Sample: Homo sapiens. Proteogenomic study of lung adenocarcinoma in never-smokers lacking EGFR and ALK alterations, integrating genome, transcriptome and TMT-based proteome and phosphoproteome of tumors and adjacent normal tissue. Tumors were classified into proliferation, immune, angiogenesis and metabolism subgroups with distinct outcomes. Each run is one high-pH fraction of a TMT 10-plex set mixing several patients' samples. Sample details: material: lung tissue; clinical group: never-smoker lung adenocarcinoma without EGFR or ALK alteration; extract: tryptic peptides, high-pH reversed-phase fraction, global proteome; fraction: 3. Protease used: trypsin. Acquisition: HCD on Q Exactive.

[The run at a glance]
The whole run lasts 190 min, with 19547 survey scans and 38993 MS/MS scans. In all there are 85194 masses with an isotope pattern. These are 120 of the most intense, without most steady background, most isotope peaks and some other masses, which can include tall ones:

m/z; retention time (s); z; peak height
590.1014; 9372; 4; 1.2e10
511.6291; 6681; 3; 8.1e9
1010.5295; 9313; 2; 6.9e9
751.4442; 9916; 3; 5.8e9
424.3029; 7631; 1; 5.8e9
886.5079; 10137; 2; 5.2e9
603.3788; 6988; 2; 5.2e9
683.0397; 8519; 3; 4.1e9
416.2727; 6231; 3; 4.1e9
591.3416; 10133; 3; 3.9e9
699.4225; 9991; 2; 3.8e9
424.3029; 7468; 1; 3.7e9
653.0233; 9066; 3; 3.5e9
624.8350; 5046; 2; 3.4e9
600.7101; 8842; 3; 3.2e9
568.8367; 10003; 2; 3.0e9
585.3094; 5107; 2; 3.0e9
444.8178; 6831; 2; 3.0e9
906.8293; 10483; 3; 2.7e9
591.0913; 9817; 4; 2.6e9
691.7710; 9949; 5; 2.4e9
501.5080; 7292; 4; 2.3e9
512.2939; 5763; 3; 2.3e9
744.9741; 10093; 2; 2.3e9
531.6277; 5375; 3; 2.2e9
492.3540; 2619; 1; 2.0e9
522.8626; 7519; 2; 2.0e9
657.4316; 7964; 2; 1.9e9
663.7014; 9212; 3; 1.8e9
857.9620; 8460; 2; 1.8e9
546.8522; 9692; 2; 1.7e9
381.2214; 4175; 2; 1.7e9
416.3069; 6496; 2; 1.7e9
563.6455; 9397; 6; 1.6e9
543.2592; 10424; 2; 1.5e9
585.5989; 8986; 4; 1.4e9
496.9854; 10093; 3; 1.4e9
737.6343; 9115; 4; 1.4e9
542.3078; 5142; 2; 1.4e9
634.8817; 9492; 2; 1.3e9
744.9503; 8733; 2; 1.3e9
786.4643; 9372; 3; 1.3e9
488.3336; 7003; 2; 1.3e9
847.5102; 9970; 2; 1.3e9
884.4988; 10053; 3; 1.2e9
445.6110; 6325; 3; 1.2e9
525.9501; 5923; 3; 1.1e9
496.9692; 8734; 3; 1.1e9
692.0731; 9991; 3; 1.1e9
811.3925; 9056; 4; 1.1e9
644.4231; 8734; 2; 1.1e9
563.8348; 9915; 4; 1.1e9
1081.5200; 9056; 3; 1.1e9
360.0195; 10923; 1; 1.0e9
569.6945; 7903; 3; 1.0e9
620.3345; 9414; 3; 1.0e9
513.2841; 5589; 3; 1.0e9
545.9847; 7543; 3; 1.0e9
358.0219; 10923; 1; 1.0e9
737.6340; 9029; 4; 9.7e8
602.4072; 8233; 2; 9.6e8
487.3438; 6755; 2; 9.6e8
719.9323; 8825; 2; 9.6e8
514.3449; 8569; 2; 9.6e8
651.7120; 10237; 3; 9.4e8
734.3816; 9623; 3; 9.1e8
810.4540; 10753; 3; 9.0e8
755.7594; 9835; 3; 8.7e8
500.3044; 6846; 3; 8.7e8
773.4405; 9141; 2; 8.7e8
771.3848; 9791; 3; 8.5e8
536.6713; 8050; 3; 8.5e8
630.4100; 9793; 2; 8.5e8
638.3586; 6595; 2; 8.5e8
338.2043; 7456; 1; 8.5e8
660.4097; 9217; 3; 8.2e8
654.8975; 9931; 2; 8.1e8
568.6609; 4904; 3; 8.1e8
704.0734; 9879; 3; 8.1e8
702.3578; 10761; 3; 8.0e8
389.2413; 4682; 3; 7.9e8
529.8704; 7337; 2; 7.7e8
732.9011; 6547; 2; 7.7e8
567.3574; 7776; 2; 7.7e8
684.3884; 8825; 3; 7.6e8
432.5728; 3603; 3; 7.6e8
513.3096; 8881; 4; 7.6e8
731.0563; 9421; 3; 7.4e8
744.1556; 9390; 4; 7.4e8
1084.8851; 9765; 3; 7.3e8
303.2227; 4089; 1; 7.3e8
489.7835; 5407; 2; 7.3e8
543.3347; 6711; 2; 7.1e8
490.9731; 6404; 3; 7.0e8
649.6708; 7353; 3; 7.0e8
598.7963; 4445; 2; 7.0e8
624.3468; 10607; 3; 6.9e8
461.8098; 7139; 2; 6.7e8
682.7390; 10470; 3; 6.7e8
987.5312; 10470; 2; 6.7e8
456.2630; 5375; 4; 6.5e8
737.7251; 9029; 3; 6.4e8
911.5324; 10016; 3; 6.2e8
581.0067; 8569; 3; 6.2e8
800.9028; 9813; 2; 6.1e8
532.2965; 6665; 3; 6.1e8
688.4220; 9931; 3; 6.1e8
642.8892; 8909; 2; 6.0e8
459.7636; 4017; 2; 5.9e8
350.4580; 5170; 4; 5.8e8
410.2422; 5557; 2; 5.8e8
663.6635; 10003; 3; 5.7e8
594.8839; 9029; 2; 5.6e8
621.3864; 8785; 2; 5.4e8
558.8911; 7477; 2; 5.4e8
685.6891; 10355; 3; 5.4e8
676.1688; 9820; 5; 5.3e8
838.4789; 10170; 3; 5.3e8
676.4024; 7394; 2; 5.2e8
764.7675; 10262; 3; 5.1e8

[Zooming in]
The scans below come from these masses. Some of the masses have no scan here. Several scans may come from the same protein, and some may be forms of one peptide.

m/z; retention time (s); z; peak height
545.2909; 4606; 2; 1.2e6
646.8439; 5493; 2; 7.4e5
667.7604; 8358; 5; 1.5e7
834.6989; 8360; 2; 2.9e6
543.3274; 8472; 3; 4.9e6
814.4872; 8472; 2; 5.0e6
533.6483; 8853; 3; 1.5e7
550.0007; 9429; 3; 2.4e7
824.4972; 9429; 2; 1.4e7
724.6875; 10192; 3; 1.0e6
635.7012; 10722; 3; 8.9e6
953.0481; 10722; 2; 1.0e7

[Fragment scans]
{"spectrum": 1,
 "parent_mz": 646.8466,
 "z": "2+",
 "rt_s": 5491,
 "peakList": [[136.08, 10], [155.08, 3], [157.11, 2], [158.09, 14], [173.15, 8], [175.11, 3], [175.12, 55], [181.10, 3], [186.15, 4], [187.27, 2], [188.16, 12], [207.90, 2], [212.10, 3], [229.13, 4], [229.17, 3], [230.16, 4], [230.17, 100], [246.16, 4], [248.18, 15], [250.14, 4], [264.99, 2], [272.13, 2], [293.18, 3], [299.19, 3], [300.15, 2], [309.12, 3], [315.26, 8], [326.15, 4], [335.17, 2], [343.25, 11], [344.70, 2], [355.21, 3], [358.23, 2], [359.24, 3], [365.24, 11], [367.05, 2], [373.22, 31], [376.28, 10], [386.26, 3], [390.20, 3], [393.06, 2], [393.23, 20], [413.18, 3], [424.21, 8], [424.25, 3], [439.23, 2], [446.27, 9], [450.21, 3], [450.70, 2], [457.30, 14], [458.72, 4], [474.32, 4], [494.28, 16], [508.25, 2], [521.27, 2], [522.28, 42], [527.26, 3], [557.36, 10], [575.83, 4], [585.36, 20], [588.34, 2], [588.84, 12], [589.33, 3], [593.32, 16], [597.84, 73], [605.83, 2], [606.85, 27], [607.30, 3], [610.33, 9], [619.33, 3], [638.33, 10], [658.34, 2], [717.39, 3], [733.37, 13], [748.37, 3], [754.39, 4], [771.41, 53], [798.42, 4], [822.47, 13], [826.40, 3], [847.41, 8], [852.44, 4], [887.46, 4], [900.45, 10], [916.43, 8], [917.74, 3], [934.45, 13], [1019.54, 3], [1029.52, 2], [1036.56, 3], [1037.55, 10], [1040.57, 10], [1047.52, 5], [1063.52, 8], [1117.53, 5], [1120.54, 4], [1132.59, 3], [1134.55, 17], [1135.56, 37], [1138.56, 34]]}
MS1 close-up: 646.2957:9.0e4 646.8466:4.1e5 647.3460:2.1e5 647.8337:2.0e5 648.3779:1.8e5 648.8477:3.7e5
Peptide call: [TMT6plex]-YEPNNSLAR (prob. 99%)
From: 1-phosphatidylinositol 4,5-bisphosphate phosphodiesterase beta-1 (PLCB1, Q9NQ66)
Peak assignments:
136.08: immonium Y
157.11: y1-18
158.09: y1-17
175.12: y1
229.13: y2-17
230.17: tag ion
246.16: y2
326.15: internal PNN
359.24: y3
365.24: a1
393.23: b1
413.18: internal PNNS
446.27: y4
494.28: a2
522.28: b2
619.33: b3
638.33: precursor-17^2
733.37: b4
754.39: y7-17
771.41: y7
847.41: b5
900.45: y8
916.43: b6-18
934.45: b6
1019.54: a7
1029.52: b7-18
1047.52: b7

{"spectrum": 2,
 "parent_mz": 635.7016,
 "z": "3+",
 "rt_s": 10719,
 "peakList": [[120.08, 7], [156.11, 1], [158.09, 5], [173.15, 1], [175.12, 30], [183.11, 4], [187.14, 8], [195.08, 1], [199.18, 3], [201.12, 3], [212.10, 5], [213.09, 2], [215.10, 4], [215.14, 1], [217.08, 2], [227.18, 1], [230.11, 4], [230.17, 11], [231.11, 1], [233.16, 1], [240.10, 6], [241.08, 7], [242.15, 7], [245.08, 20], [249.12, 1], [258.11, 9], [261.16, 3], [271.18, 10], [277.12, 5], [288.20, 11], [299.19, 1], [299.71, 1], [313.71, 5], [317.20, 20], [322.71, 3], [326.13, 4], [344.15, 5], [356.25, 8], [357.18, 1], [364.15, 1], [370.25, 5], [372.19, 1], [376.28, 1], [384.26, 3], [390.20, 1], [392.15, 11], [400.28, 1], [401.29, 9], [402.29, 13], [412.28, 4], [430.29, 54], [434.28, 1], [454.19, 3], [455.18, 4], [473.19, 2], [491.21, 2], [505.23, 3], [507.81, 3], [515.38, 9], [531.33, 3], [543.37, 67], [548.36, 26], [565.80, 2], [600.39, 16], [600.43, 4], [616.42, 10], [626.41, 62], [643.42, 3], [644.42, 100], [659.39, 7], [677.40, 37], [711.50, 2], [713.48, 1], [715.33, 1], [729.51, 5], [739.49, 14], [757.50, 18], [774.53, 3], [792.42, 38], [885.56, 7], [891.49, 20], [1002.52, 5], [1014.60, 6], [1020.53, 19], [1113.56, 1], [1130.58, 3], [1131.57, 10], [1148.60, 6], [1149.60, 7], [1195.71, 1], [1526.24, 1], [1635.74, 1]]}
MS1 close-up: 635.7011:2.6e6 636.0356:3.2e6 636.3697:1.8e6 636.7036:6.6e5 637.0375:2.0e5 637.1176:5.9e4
Peptide call: [TMT6plex]-SLLTIQEVDEFLLR (prob. 99%)
From: DNA ligase 3 (LIG3, P49916)
Peak assignments:
120.08: immonium F
158.09: y1-17
175.12: y1
187.14: internal LT-28
199.18: internal LL-28
215.10: internal VD
215.14: internal LT
217.08: internal DE-28
227.18: internal LL
230.11: internal QE-28
230.17: tag ion
233.16: internal FL-28
240.10: internal QE-18
242.15: internal IQ
245.08: internal DE
249.12: internal EF-28
258.11: internal QE
261.16: internal FL
271.18: y2-17
277.12: internal EF
288.20: y2
317.20: b1
326.13: internal EVD-18
344.15: internal EVD
357.18: internal QEV
372.19: internal EFL-18
384.26: y3-17
390.20: internal EFL
392.15: internal DEF
401.29: y3
402.29: a2
412.28: b2-18
430.29: b2
473.19: internal EVDE
491.21: internal VDEF
505.23: internal DEFL
515.38: a3
531.33: y4-17
543.37: b3
548.36: y4
565.80: y9-18^2
616.42: a4
626.41: b4-18
644.42: b4
659.39: y5-18
677.40: y5
729.51: a5
739.49: b5-18
757.50: b5
792.42: y6
885.56: b6
891.49: y7
1002.52: y8-18
1014.60: b7
1020.53: y8
1130.58: y9-18
1131.57: y9-17
1148.60: y9
1149.60: y9 isotope

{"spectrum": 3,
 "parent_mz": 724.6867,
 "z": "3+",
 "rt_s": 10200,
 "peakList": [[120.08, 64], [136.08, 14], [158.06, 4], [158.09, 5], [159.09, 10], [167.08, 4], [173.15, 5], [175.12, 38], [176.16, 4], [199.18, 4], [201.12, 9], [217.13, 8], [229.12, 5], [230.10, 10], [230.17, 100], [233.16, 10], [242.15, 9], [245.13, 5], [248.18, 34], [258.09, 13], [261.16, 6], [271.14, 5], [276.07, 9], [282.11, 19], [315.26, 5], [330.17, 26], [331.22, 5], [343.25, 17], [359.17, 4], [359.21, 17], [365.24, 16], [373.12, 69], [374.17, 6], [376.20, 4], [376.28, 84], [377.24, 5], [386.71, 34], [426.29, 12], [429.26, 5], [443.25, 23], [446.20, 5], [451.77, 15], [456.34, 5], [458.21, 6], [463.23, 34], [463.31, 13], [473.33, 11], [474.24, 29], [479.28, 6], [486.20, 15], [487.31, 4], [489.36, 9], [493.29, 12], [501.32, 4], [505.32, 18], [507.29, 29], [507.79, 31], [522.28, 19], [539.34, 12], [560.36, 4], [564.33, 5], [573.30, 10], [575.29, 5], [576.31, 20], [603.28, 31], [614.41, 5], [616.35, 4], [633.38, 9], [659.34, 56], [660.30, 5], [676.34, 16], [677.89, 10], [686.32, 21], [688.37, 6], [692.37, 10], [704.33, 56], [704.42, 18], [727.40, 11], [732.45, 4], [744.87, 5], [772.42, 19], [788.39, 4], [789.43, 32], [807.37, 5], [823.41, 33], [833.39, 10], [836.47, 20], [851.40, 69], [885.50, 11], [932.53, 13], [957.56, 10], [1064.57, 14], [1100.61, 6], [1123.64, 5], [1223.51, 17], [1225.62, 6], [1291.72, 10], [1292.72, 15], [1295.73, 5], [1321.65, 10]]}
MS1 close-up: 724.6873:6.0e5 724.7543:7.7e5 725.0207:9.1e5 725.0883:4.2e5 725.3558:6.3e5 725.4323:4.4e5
Peptide call: [TMT6plex]-EDETFPC[Carbamidomethyl]DLIFLSSNR (prob. 99%)
From: Phospholipid-transporting ATPase IH (ATP11A, P98196)
Peak assignments:
120.08: immonium F
158.09: y1-17
175.12: y1
230.17: tag ion
331.22: a1
359.17: y3-17
359.21: b1
373.12: internal PC[Carbamidomethyl]D
376.20: y3
446.20: y4-17
463.23: y4
474.24: b2
486.20: internal PC[Carbamidomethyl]DL
575.29: a3
576.31: y5
603.28: b3
676.34: a4
686.32: b4-18
704.33: b4
823.41: a5
833.39: b5-18
836.47: y7
851.40: b5
932.53: y8-17
1064.57: y9
1223.51: b8
1321.65: y11

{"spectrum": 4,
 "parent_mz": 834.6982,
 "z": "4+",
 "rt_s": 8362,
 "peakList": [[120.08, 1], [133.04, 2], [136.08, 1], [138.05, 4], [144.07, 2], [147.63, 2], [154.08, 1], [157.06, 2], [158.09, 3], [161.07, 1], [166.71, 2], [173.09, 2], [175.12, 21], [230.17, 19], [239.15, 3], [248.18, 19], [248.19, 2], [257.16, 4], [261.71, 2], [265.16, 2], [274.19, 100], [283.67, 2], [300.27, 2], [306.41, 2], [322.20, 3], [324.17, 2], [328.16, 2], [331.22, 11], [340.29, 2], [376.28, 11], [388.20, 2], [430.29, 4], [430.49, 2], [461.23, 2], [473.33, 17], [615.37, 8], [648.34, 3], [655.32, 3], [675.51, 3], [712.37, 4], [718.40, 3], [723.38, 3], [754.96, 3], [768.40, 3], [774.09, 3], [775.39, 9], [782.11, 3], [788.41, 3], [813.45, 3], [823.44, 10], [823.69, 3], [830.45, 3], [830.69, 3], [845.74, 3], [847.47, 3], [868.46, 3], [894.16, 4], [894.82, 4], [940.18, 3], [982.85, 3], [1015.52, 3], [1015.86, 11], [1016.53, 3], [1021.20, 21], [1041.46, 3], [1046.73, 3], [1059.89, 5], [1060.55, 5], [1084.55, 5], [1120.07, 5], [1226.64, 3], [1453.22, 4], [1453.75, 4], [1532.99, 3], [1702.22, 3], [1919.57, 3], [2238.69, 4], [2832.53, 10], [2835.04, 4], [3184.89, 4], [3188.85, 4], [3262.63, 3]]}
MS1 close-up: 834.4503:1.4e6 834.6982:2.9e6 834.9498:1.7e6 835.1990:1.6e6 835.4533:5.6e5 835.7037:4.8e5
Peptide call: [TMT6plex]-TVGQC[Carbamidomethyl]LETTAQRVPEREALVVLHEDVR selected as M+1 (prob. 75%) / [TMT6plex]-TVGQC[Carbamidomethyl]LETTAQ[Deamidated]RVPEREALVVLHEDVR (prob. 10%)
A deamidated peptide is hard to tell from a heavier isotope of the unmodified one.
From: Medium-chain acyl-CoA ligase ACSF2, mitochondrial (ACSF2, Q96CM8)
Peak assignments (best match):
133.04: immonium C(cam)
158.09: y1-17
173.09: internal TA
175.12: y1
230.17: tag ion
257.16: y2-17
274.19: y2
328.16: y5^2
331.22: b1
430.29: b2
615.37: b4
655.32: y5
718.40: y12^2
768.40: y6
775.39: b5
823.44: b20^3
894.16: b22^3
1021.20: b25^3
1084.55: b17-17^2
1120.07: b18-17^2

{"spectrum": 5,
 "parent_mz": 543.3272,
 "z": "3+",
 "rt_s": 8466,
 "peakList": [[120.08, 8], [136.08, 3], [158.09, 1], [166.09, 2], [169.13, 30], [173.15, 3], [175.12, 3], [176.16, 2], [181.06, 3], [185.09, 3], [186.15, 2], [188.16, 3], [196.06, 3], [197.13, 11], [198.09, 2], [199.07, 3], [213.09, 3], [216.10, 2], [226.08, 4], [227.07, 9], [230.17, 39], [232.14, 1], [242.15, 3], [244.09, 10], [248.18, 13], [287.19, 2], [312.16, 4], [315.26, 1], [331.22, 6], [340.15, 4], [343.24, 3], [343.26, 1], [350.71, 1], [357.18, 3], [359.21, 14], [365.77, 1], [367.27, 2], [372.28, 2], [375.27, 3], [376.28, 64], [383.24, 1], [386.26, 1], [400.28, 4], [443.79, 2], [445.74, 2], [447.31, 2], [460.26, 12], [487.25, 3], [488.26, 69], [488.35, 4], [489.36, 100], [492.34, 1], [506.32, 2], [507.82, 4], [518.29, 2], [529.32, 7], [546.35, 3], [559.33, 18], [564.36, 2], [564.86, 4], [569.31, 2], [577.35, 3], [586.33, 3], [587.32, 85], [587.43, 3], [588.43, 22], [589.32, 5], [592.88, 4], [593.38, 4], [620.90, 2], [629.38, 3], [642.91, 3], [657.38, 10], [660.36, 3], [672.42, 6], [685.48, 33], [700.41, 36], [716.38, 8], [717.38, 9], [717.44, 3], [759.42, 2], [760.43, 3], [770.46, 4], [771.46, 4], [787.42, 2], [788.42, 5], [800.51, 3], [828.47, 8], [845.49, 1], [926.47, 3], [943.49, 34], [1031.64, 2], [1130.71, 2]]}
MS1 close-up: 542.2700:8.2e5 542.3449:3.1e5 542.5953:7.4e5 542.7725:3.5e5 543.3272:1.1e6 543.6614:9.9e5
Peptide call: [TMT6plex]-EEVLQDPVLK[TMT6plex] (prob. 99%)
From: Dehydrogenase/reductase SDR family member 1 (DHRS1, Q96LJ7)
Peak assignments:
169.13: internal PV-28
185.09: internal DP-28
197.13: internal PV
213.09: internal DP
216.10: internal QD-28
230.17: tag ion
242.15: internal LQ
244.09: internal QD
312.16: internal DPV
331.22: a1
343.24: y4^2
357.18: internal LQD
359.21: b1
376.28: y1
460.26: a2
488.26: b2
489.36: y2
559.33: a3
569.31: b3-18
587.32: b3
588.43: y3
672.42: a4
685.48: y4
700.41: b4
800.51: y5
828.47: b5
926.47: b6-17
943.49: b6

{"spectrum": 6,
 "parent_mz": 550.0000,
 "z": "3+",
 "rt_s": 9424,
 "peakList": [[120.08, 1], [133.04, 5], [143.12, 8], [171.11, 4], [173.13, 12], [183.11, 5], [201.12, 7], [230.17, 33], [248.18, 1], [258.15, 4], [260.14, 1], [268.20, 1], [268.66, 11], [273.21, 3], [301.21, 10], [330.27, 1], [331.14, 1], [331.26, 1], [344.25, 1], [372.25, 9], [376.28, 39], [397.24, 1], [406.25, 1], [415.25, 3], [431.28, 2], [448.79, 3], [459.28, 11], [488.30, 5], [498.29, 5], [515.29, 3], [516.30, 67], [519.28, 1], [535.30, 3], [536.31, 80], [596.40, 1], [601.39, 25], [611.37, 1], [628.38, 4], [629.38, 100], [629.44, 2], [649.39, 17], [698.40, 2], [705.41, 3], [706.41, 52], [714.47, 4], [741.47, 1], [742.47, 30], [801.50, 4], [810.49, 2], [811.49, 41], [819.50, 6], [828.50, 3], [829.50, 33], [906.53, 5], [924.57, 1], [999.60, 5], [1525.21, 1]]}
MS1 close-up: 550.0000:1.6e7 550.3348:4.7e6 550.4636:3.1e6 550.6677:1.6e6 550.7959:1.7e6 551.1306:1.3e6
Peptide call: [TMT6plex]-AASGLLSIGLC[Carbamidomethyl]K[TMT6plex] (prob. 99%)
From: Medium-chain acyl-CoA ligase ACSF2, mitochondrial (ACSF2, Q96CM8)
Peak assignments:
133.04: immonium C(cam)
143.12: internal GL-28
171.11: internal GL
173.13: internal LS-28
183.11: internal LS-18
201.12: internal LS
230.17: tag ion
258.15: internal SGL
260.14: y2-17^2
268.66: y2^2
273.21: a1
301.21: b1
331.14: internal GLC[Carbamidomethyl]
344.25: a2
372.25: b2
376.28: y1
397.24: y9^3
431.28: a3
459.28: b3
488.30: a4
498.29: b4-18
516.30: b4
519.28: y2-17
536.31: y2
601.39: a5
611.37: b5-18
629.38: b5
649.39: y3
706.41: y4
714.47: a6
742.47: b6
801.50: a7
811.49: b7-18
819.50: y5
829.50: b7
906.53: y6
924.57: b8-18
999.60: b9

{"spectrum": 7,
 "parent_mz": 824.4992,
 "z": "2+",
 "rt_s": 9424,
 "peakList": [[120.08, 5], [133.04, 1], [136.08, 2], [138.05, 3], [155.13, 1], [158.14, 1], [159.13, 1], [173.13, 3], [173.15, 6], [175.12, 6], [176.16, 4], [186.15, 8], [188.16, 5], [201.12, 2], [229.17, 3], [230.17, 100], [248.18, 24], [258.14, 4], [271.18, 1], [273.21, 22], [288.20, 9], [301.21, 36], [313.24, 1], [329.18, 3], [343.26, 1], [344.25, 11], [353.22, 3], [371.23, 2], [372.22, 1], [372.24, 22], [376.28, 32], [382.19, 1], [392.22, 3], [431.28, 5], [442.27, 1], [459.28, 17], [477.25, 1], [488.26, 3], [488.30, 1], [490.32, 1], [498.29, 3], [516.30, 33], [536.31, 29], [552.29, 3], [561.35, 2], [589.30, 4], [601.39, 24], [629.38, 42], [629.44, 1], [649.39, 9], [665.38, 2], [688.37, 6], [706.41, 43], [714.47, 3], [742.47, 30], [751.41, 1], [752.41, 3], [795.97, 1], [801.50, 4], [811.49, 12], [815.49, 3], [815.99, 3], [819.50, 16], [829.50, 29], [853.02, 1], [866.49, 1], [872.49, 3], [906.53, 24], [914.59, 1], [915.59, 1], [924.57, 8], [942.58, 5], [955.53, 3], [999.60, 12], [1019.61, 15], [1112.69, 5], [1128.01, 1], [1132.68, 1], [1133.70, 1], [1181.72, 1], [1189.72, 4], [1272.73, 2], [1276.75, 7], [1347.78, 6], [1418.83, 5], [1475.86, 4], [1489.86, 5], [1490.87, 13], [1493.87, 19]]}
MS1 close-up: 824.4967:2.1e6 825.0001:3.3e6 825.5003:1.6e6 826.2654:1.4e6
The same neutral mass as scan 6, at another charge and at about the same time. The peaks in common include scan 6's b7, b9, y1, y2, y3, y4, y5 and y6.
Peptide call: [TMT6plex]-AASGLLSIGLC[Carbamidomethyl]K[TMT6plex] (prob. 99%)
From: Medium-chain acyl-CoA ligase ACSF2, mitochondrial (ACSF2, Q96CM8)
Peak assignments:
133.04: immonium C(cam)
173.13: internal LS-28
201.12: internal LS
230.17: tag ion
258.14: internal SGL
273.21: a1
301.21: b1
329.18: internal ASGL
344.25: a2
371.23: internal SGLL
372.24: b2
376.28: y1
431.28: a3
459.28: b3
488.30: a4
498.29: b4-18
516.30: b4
536.31: y2
601.39: a5
629.38: b5
649.39: y3
706.41: y4
714.47: a6
742.47: b6
801.50: a7
811.49: b7-18
815.49: precursor-18^2
815.99: precursor-17^2
819.50: y5
829.50: b7
906.53: y6
914.59: a8
915.59: a8 isotope
924.57: b8-18
942.58: b8
999.60: b9
1019.61: y7
1112.69: b10
1189.72: y9
1276.75: y10
1347.78: y11

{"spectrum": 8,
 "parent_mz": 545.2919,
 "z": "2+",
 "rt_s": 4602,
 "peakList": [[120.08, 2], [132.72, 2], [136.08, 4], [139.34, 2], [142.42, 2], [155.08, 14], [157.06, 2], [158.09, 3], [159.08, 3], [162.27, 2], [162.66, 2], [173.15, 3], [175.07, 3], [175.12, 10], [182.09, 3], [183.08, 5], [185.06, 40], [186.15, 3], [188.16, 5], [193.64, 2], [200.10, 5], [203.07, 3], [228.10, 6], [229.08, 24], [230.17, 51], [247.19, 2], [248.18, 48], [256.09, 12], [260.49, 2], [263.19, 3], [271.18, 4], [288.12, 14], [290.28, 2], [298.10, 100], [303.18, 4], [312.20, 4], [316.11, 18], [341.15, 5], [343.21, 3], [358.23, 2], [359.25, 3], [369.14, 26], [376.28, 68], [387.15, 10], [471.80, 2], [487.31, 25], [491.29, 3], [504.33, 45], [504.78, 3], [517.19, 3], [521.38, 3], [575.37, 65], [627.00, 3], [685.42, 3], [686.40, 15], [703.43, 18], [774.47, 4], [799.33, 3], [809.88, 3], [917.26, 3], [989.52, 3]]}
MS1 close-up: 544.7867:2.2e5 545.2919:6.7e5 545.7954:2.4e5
Peptide call: [Acetyl]-ADSAQAQK[TMT6plex] (prob. 99%)
From: 3 beta-hydroxysteroid dehydrogenase type 7 (HSD3B7, Q9H2F3)
Peak assignments:
159.08: internal SA
175.07: internal DS-28
185.06: internal DS-18
200.10: internal AQ
203.07: internal DS
229.08: b2
230.17: tag ion
288.12: a3
298.10: b3-18
316.11: b3
359.25: y1-17
369.14: b4-18
376.28: y1
387.15: b4
487.31: y2-17
504.33: y2
575.37: y3
685.42: y4-18
686.40: y4-17
703.43: y4
774.47: y5

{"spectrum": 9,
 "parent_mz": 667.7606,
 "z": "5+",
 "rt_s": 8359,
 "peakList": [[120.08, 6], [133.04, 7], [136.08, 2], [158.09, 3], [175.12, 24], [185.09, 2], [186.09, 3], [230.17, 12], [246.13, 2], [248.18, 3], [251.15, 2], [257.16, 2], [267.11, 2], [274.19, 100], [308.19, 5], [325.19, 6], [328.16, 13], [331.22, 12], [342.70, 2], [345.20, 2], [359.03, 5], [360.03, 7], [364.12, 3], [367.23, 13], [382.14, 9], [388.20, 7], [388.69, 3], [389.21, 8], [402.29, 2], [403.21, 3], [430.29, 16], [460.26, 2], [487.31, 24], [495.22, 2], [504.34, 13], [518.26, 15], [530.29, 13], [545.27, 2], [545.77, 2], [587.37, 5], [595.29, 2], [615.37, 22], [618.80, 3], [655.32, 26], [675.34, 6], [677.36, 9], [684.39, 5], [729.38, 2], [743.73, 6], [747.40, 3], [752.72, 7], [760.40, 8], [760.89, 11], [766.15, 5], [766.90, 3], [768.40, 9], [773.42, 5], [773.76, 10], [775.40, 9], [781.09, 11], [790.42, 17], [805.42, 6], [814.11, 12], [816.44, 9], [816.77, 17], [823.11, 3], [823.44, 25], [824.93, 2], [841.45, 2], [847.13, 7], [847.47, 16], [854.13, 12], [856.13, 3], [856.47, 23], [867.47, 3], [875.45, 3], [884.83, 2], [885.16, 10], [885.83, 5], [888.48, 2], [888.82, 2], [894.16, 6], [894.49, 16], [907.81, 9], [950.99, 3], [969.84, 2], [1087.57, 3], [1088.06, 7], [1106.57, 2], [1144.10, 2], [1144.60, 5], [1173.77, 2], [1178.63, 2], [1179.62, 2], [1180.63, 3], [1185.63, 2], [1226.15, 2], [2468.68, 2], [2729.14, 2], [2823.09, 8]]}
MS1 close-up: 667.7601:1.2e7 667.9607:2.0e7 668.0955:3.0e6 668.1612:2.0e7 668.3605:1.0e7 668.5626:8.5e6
Peptide call: [TMT6plex]-TVGQC[Carbamidomethyl]LETTAQRVPEREALVVLHEDVR (prob. 99%)
From: Medium-chain acyl-CoA ligase ACSF2, mitochondrial (ACSF2, Q96CM8)
Peak assignments:
133.04: immonium C(cam)
158.09: y1-17
175.12: y1
186.09: internal GQ
230.17: tag ion
251.15: internal LH
257.16: y2-17
267.11: internal HE
274.19: y2
328.16: y5^2
331.22: b1
364.12: internal HED-18
382.14: internal HED
389.21: y3
402.29: a2
430.29: b2
487.31: b3
495.22: internal LHED
518.26: y4
587.37: a4
615.37: b4
655.32: y5
747.40: a5
752.72: b18^3
768.40: y6
773.42: y20^3
773.76: y20^3 isotope
775.40: b5
790.42: b19^3
816.44: y21^3
816.77: y21^3 isotope
823.44: b20^3
854.13: y22^3
856.47: b21^3
867.47: y7
888.48: b6
894.16: b22^3
894.49: b22^3 isotope
1226.15: b20-17^2

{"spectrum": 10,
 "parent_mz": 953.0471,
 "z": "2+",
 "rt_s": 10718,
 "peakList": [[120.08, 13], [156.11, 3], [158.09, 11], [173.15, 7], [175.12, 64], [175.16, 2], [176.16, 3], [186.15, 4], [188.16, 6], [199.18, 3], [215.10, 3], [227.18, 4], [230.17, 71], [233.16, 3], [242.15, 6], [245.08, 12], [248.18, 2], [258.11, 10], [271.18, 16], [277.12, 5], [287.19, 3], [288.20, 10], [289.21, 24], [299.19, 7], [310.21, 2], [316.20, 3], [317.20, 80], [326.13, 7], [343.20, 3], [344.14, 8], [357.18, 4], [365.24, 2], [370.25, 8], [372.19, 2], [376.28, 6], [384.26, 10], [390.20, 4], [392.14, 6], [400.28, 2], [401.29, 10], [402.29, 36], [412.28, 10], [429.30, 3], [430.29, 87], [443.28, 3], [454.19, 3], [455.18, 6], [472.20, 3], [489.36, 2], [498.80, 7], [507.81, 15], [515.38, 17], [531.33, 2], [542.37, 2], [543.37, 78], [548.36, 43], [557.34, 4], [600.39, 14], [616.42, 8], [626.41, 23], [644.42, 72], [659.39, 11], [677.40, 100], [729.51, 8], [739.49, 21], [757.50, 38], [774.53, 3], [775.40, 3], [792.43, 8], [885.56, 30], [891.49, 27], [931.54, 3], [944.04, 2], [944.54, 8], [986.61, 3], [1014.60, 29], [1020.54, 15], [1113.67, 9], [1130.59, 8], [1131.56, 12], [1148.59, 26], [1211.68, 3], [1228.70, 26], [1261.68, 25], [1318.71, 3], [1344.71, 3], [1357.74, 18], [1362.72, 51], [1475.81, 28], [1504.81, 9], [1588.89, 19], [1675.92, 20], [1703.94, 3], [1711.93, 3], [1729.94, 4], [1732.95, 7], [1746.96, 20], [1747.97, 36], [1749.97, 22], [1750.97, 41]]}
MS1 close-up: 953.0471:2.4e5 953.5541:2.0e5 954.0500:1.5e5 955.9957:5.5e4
Same neutral mass as scan 2, at another charge and at about the same time. Shared peaks include that scan's y2, y3, y4, y5, y6, y7, y8 and y9.
Peptide call: [TMT6plex]-SLLTIQEVDEFLLR (prob. 99%)
From: DNA ligase 3 (LIG3, P49916)
Peak assignments:
120.08: immonium F
158.09: y1-17
175.12: y1
199.18: internal LL-28
215.10: internal VD
227.18: internal LL
230.17: tag ion
242.15: internal IQ
245.08: internal DE
258.11: internal QE
271.18: y2-17
277.12: internal EF
288.20: y2
289.21: a1
317.20: b1
326.13: internal EVD-18
343.20: internal TIQ
344.14: internal EVD
357.18: internal QEV
372.19: internal EFL-18
384.26: y3-17
390.20: internal EFL
392.14: internal DEF
401.29: y3
402.29: a2
412.28: b2-18
430.29: b2
472.20: internal QEVD
515.38: a3
531.33: y4-17
543.37: b3
548.36: y4
616.42: a4
626.41: b4-18
644.42: b4
659.39: y5-18
677.40: y5
729.51: a5
739.49: b5-18
757.50: b5
775.40: y6-17
792.43: y6
885.56: b6
891.49: y7
944.04: precursor-18^2
944.54: precursor-17^2
986.61: a7
1014.60: b7
1020.54: y8
1113.67: b8
1130.59: y9-18
1131.56: y9-17
1148.59: y9
1211.68: b9-17
1228.70: b9
1261.68: y10
1344.71: y11-18
1357.74: b10
1362.72: y11
1475.81: y12
1504.81: b11
1588.89: y13

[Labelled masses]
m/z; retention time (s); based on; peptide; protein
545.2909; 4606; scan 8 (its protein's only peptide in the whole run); [Acetyl]-ADSAQAQK[TMT6plex]; HSD3B7 (rests on one peptide)
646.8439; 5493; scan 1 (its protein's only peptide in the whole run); [TMT6plex]-YEPNNSLAR; PLCB1 (rests on one peptide)
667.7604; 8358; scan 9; [TMT6plex]-TVGQC[Carbamidomethyl]LETTAQRVPEREALVVLHEDVR; ACSF2
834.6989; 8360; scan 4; [TMT6plex]-TVGQC[Carbamidomethyl]LETTAQRVPEREALVVLHEDVR selected as M+1 (uncertain); ACSF2
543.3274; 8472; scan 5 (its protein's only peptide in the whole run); [TMT6plex]-EEVLQDPVLK[TMT6plex]; DHRS1 (rests on one peptide)
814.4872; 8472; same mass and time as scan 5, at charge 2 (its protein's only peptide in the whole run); [TMT6plex]-EEVLQDPVLK[TMT6plex]; DHRS1 (rests on one peptide)
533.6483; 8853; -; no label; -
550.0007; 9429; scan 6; [TMT6plex]-AASGLLSIGLC[Carbamidomethyl]K[TMT6plex]; ACSF2
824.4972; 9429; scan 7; [TMT6plex]-AASGLLSIGLC[Carbamidomethyl]K[TMT6plex]; ACSF2
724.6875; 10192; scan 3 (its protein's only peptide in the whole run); [TMT6plex]-EDETFPC[Carbamidomethyl]DLIFLSSNR; ATP11A (rests on one peptide)
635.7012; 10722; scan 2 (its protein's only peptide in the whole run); [TMT6plex]-SLLTIQEVDEFLLR; LIG3 (rests on one peptide)
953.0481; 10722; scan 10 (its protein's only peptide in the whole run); [TMT6plex]-SLLTIQEVDEFLLR; LIG3 (rests on one peptide)

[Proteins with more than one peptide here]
- Scans 4, 6, 7 and 9: 2 peptides of Medium-chain acyl-CoA ligase ACSF2, mitochondrial (ACSF2, Q96CM8). These scans cover residues 73-99 and 112-123 of its 615 residues.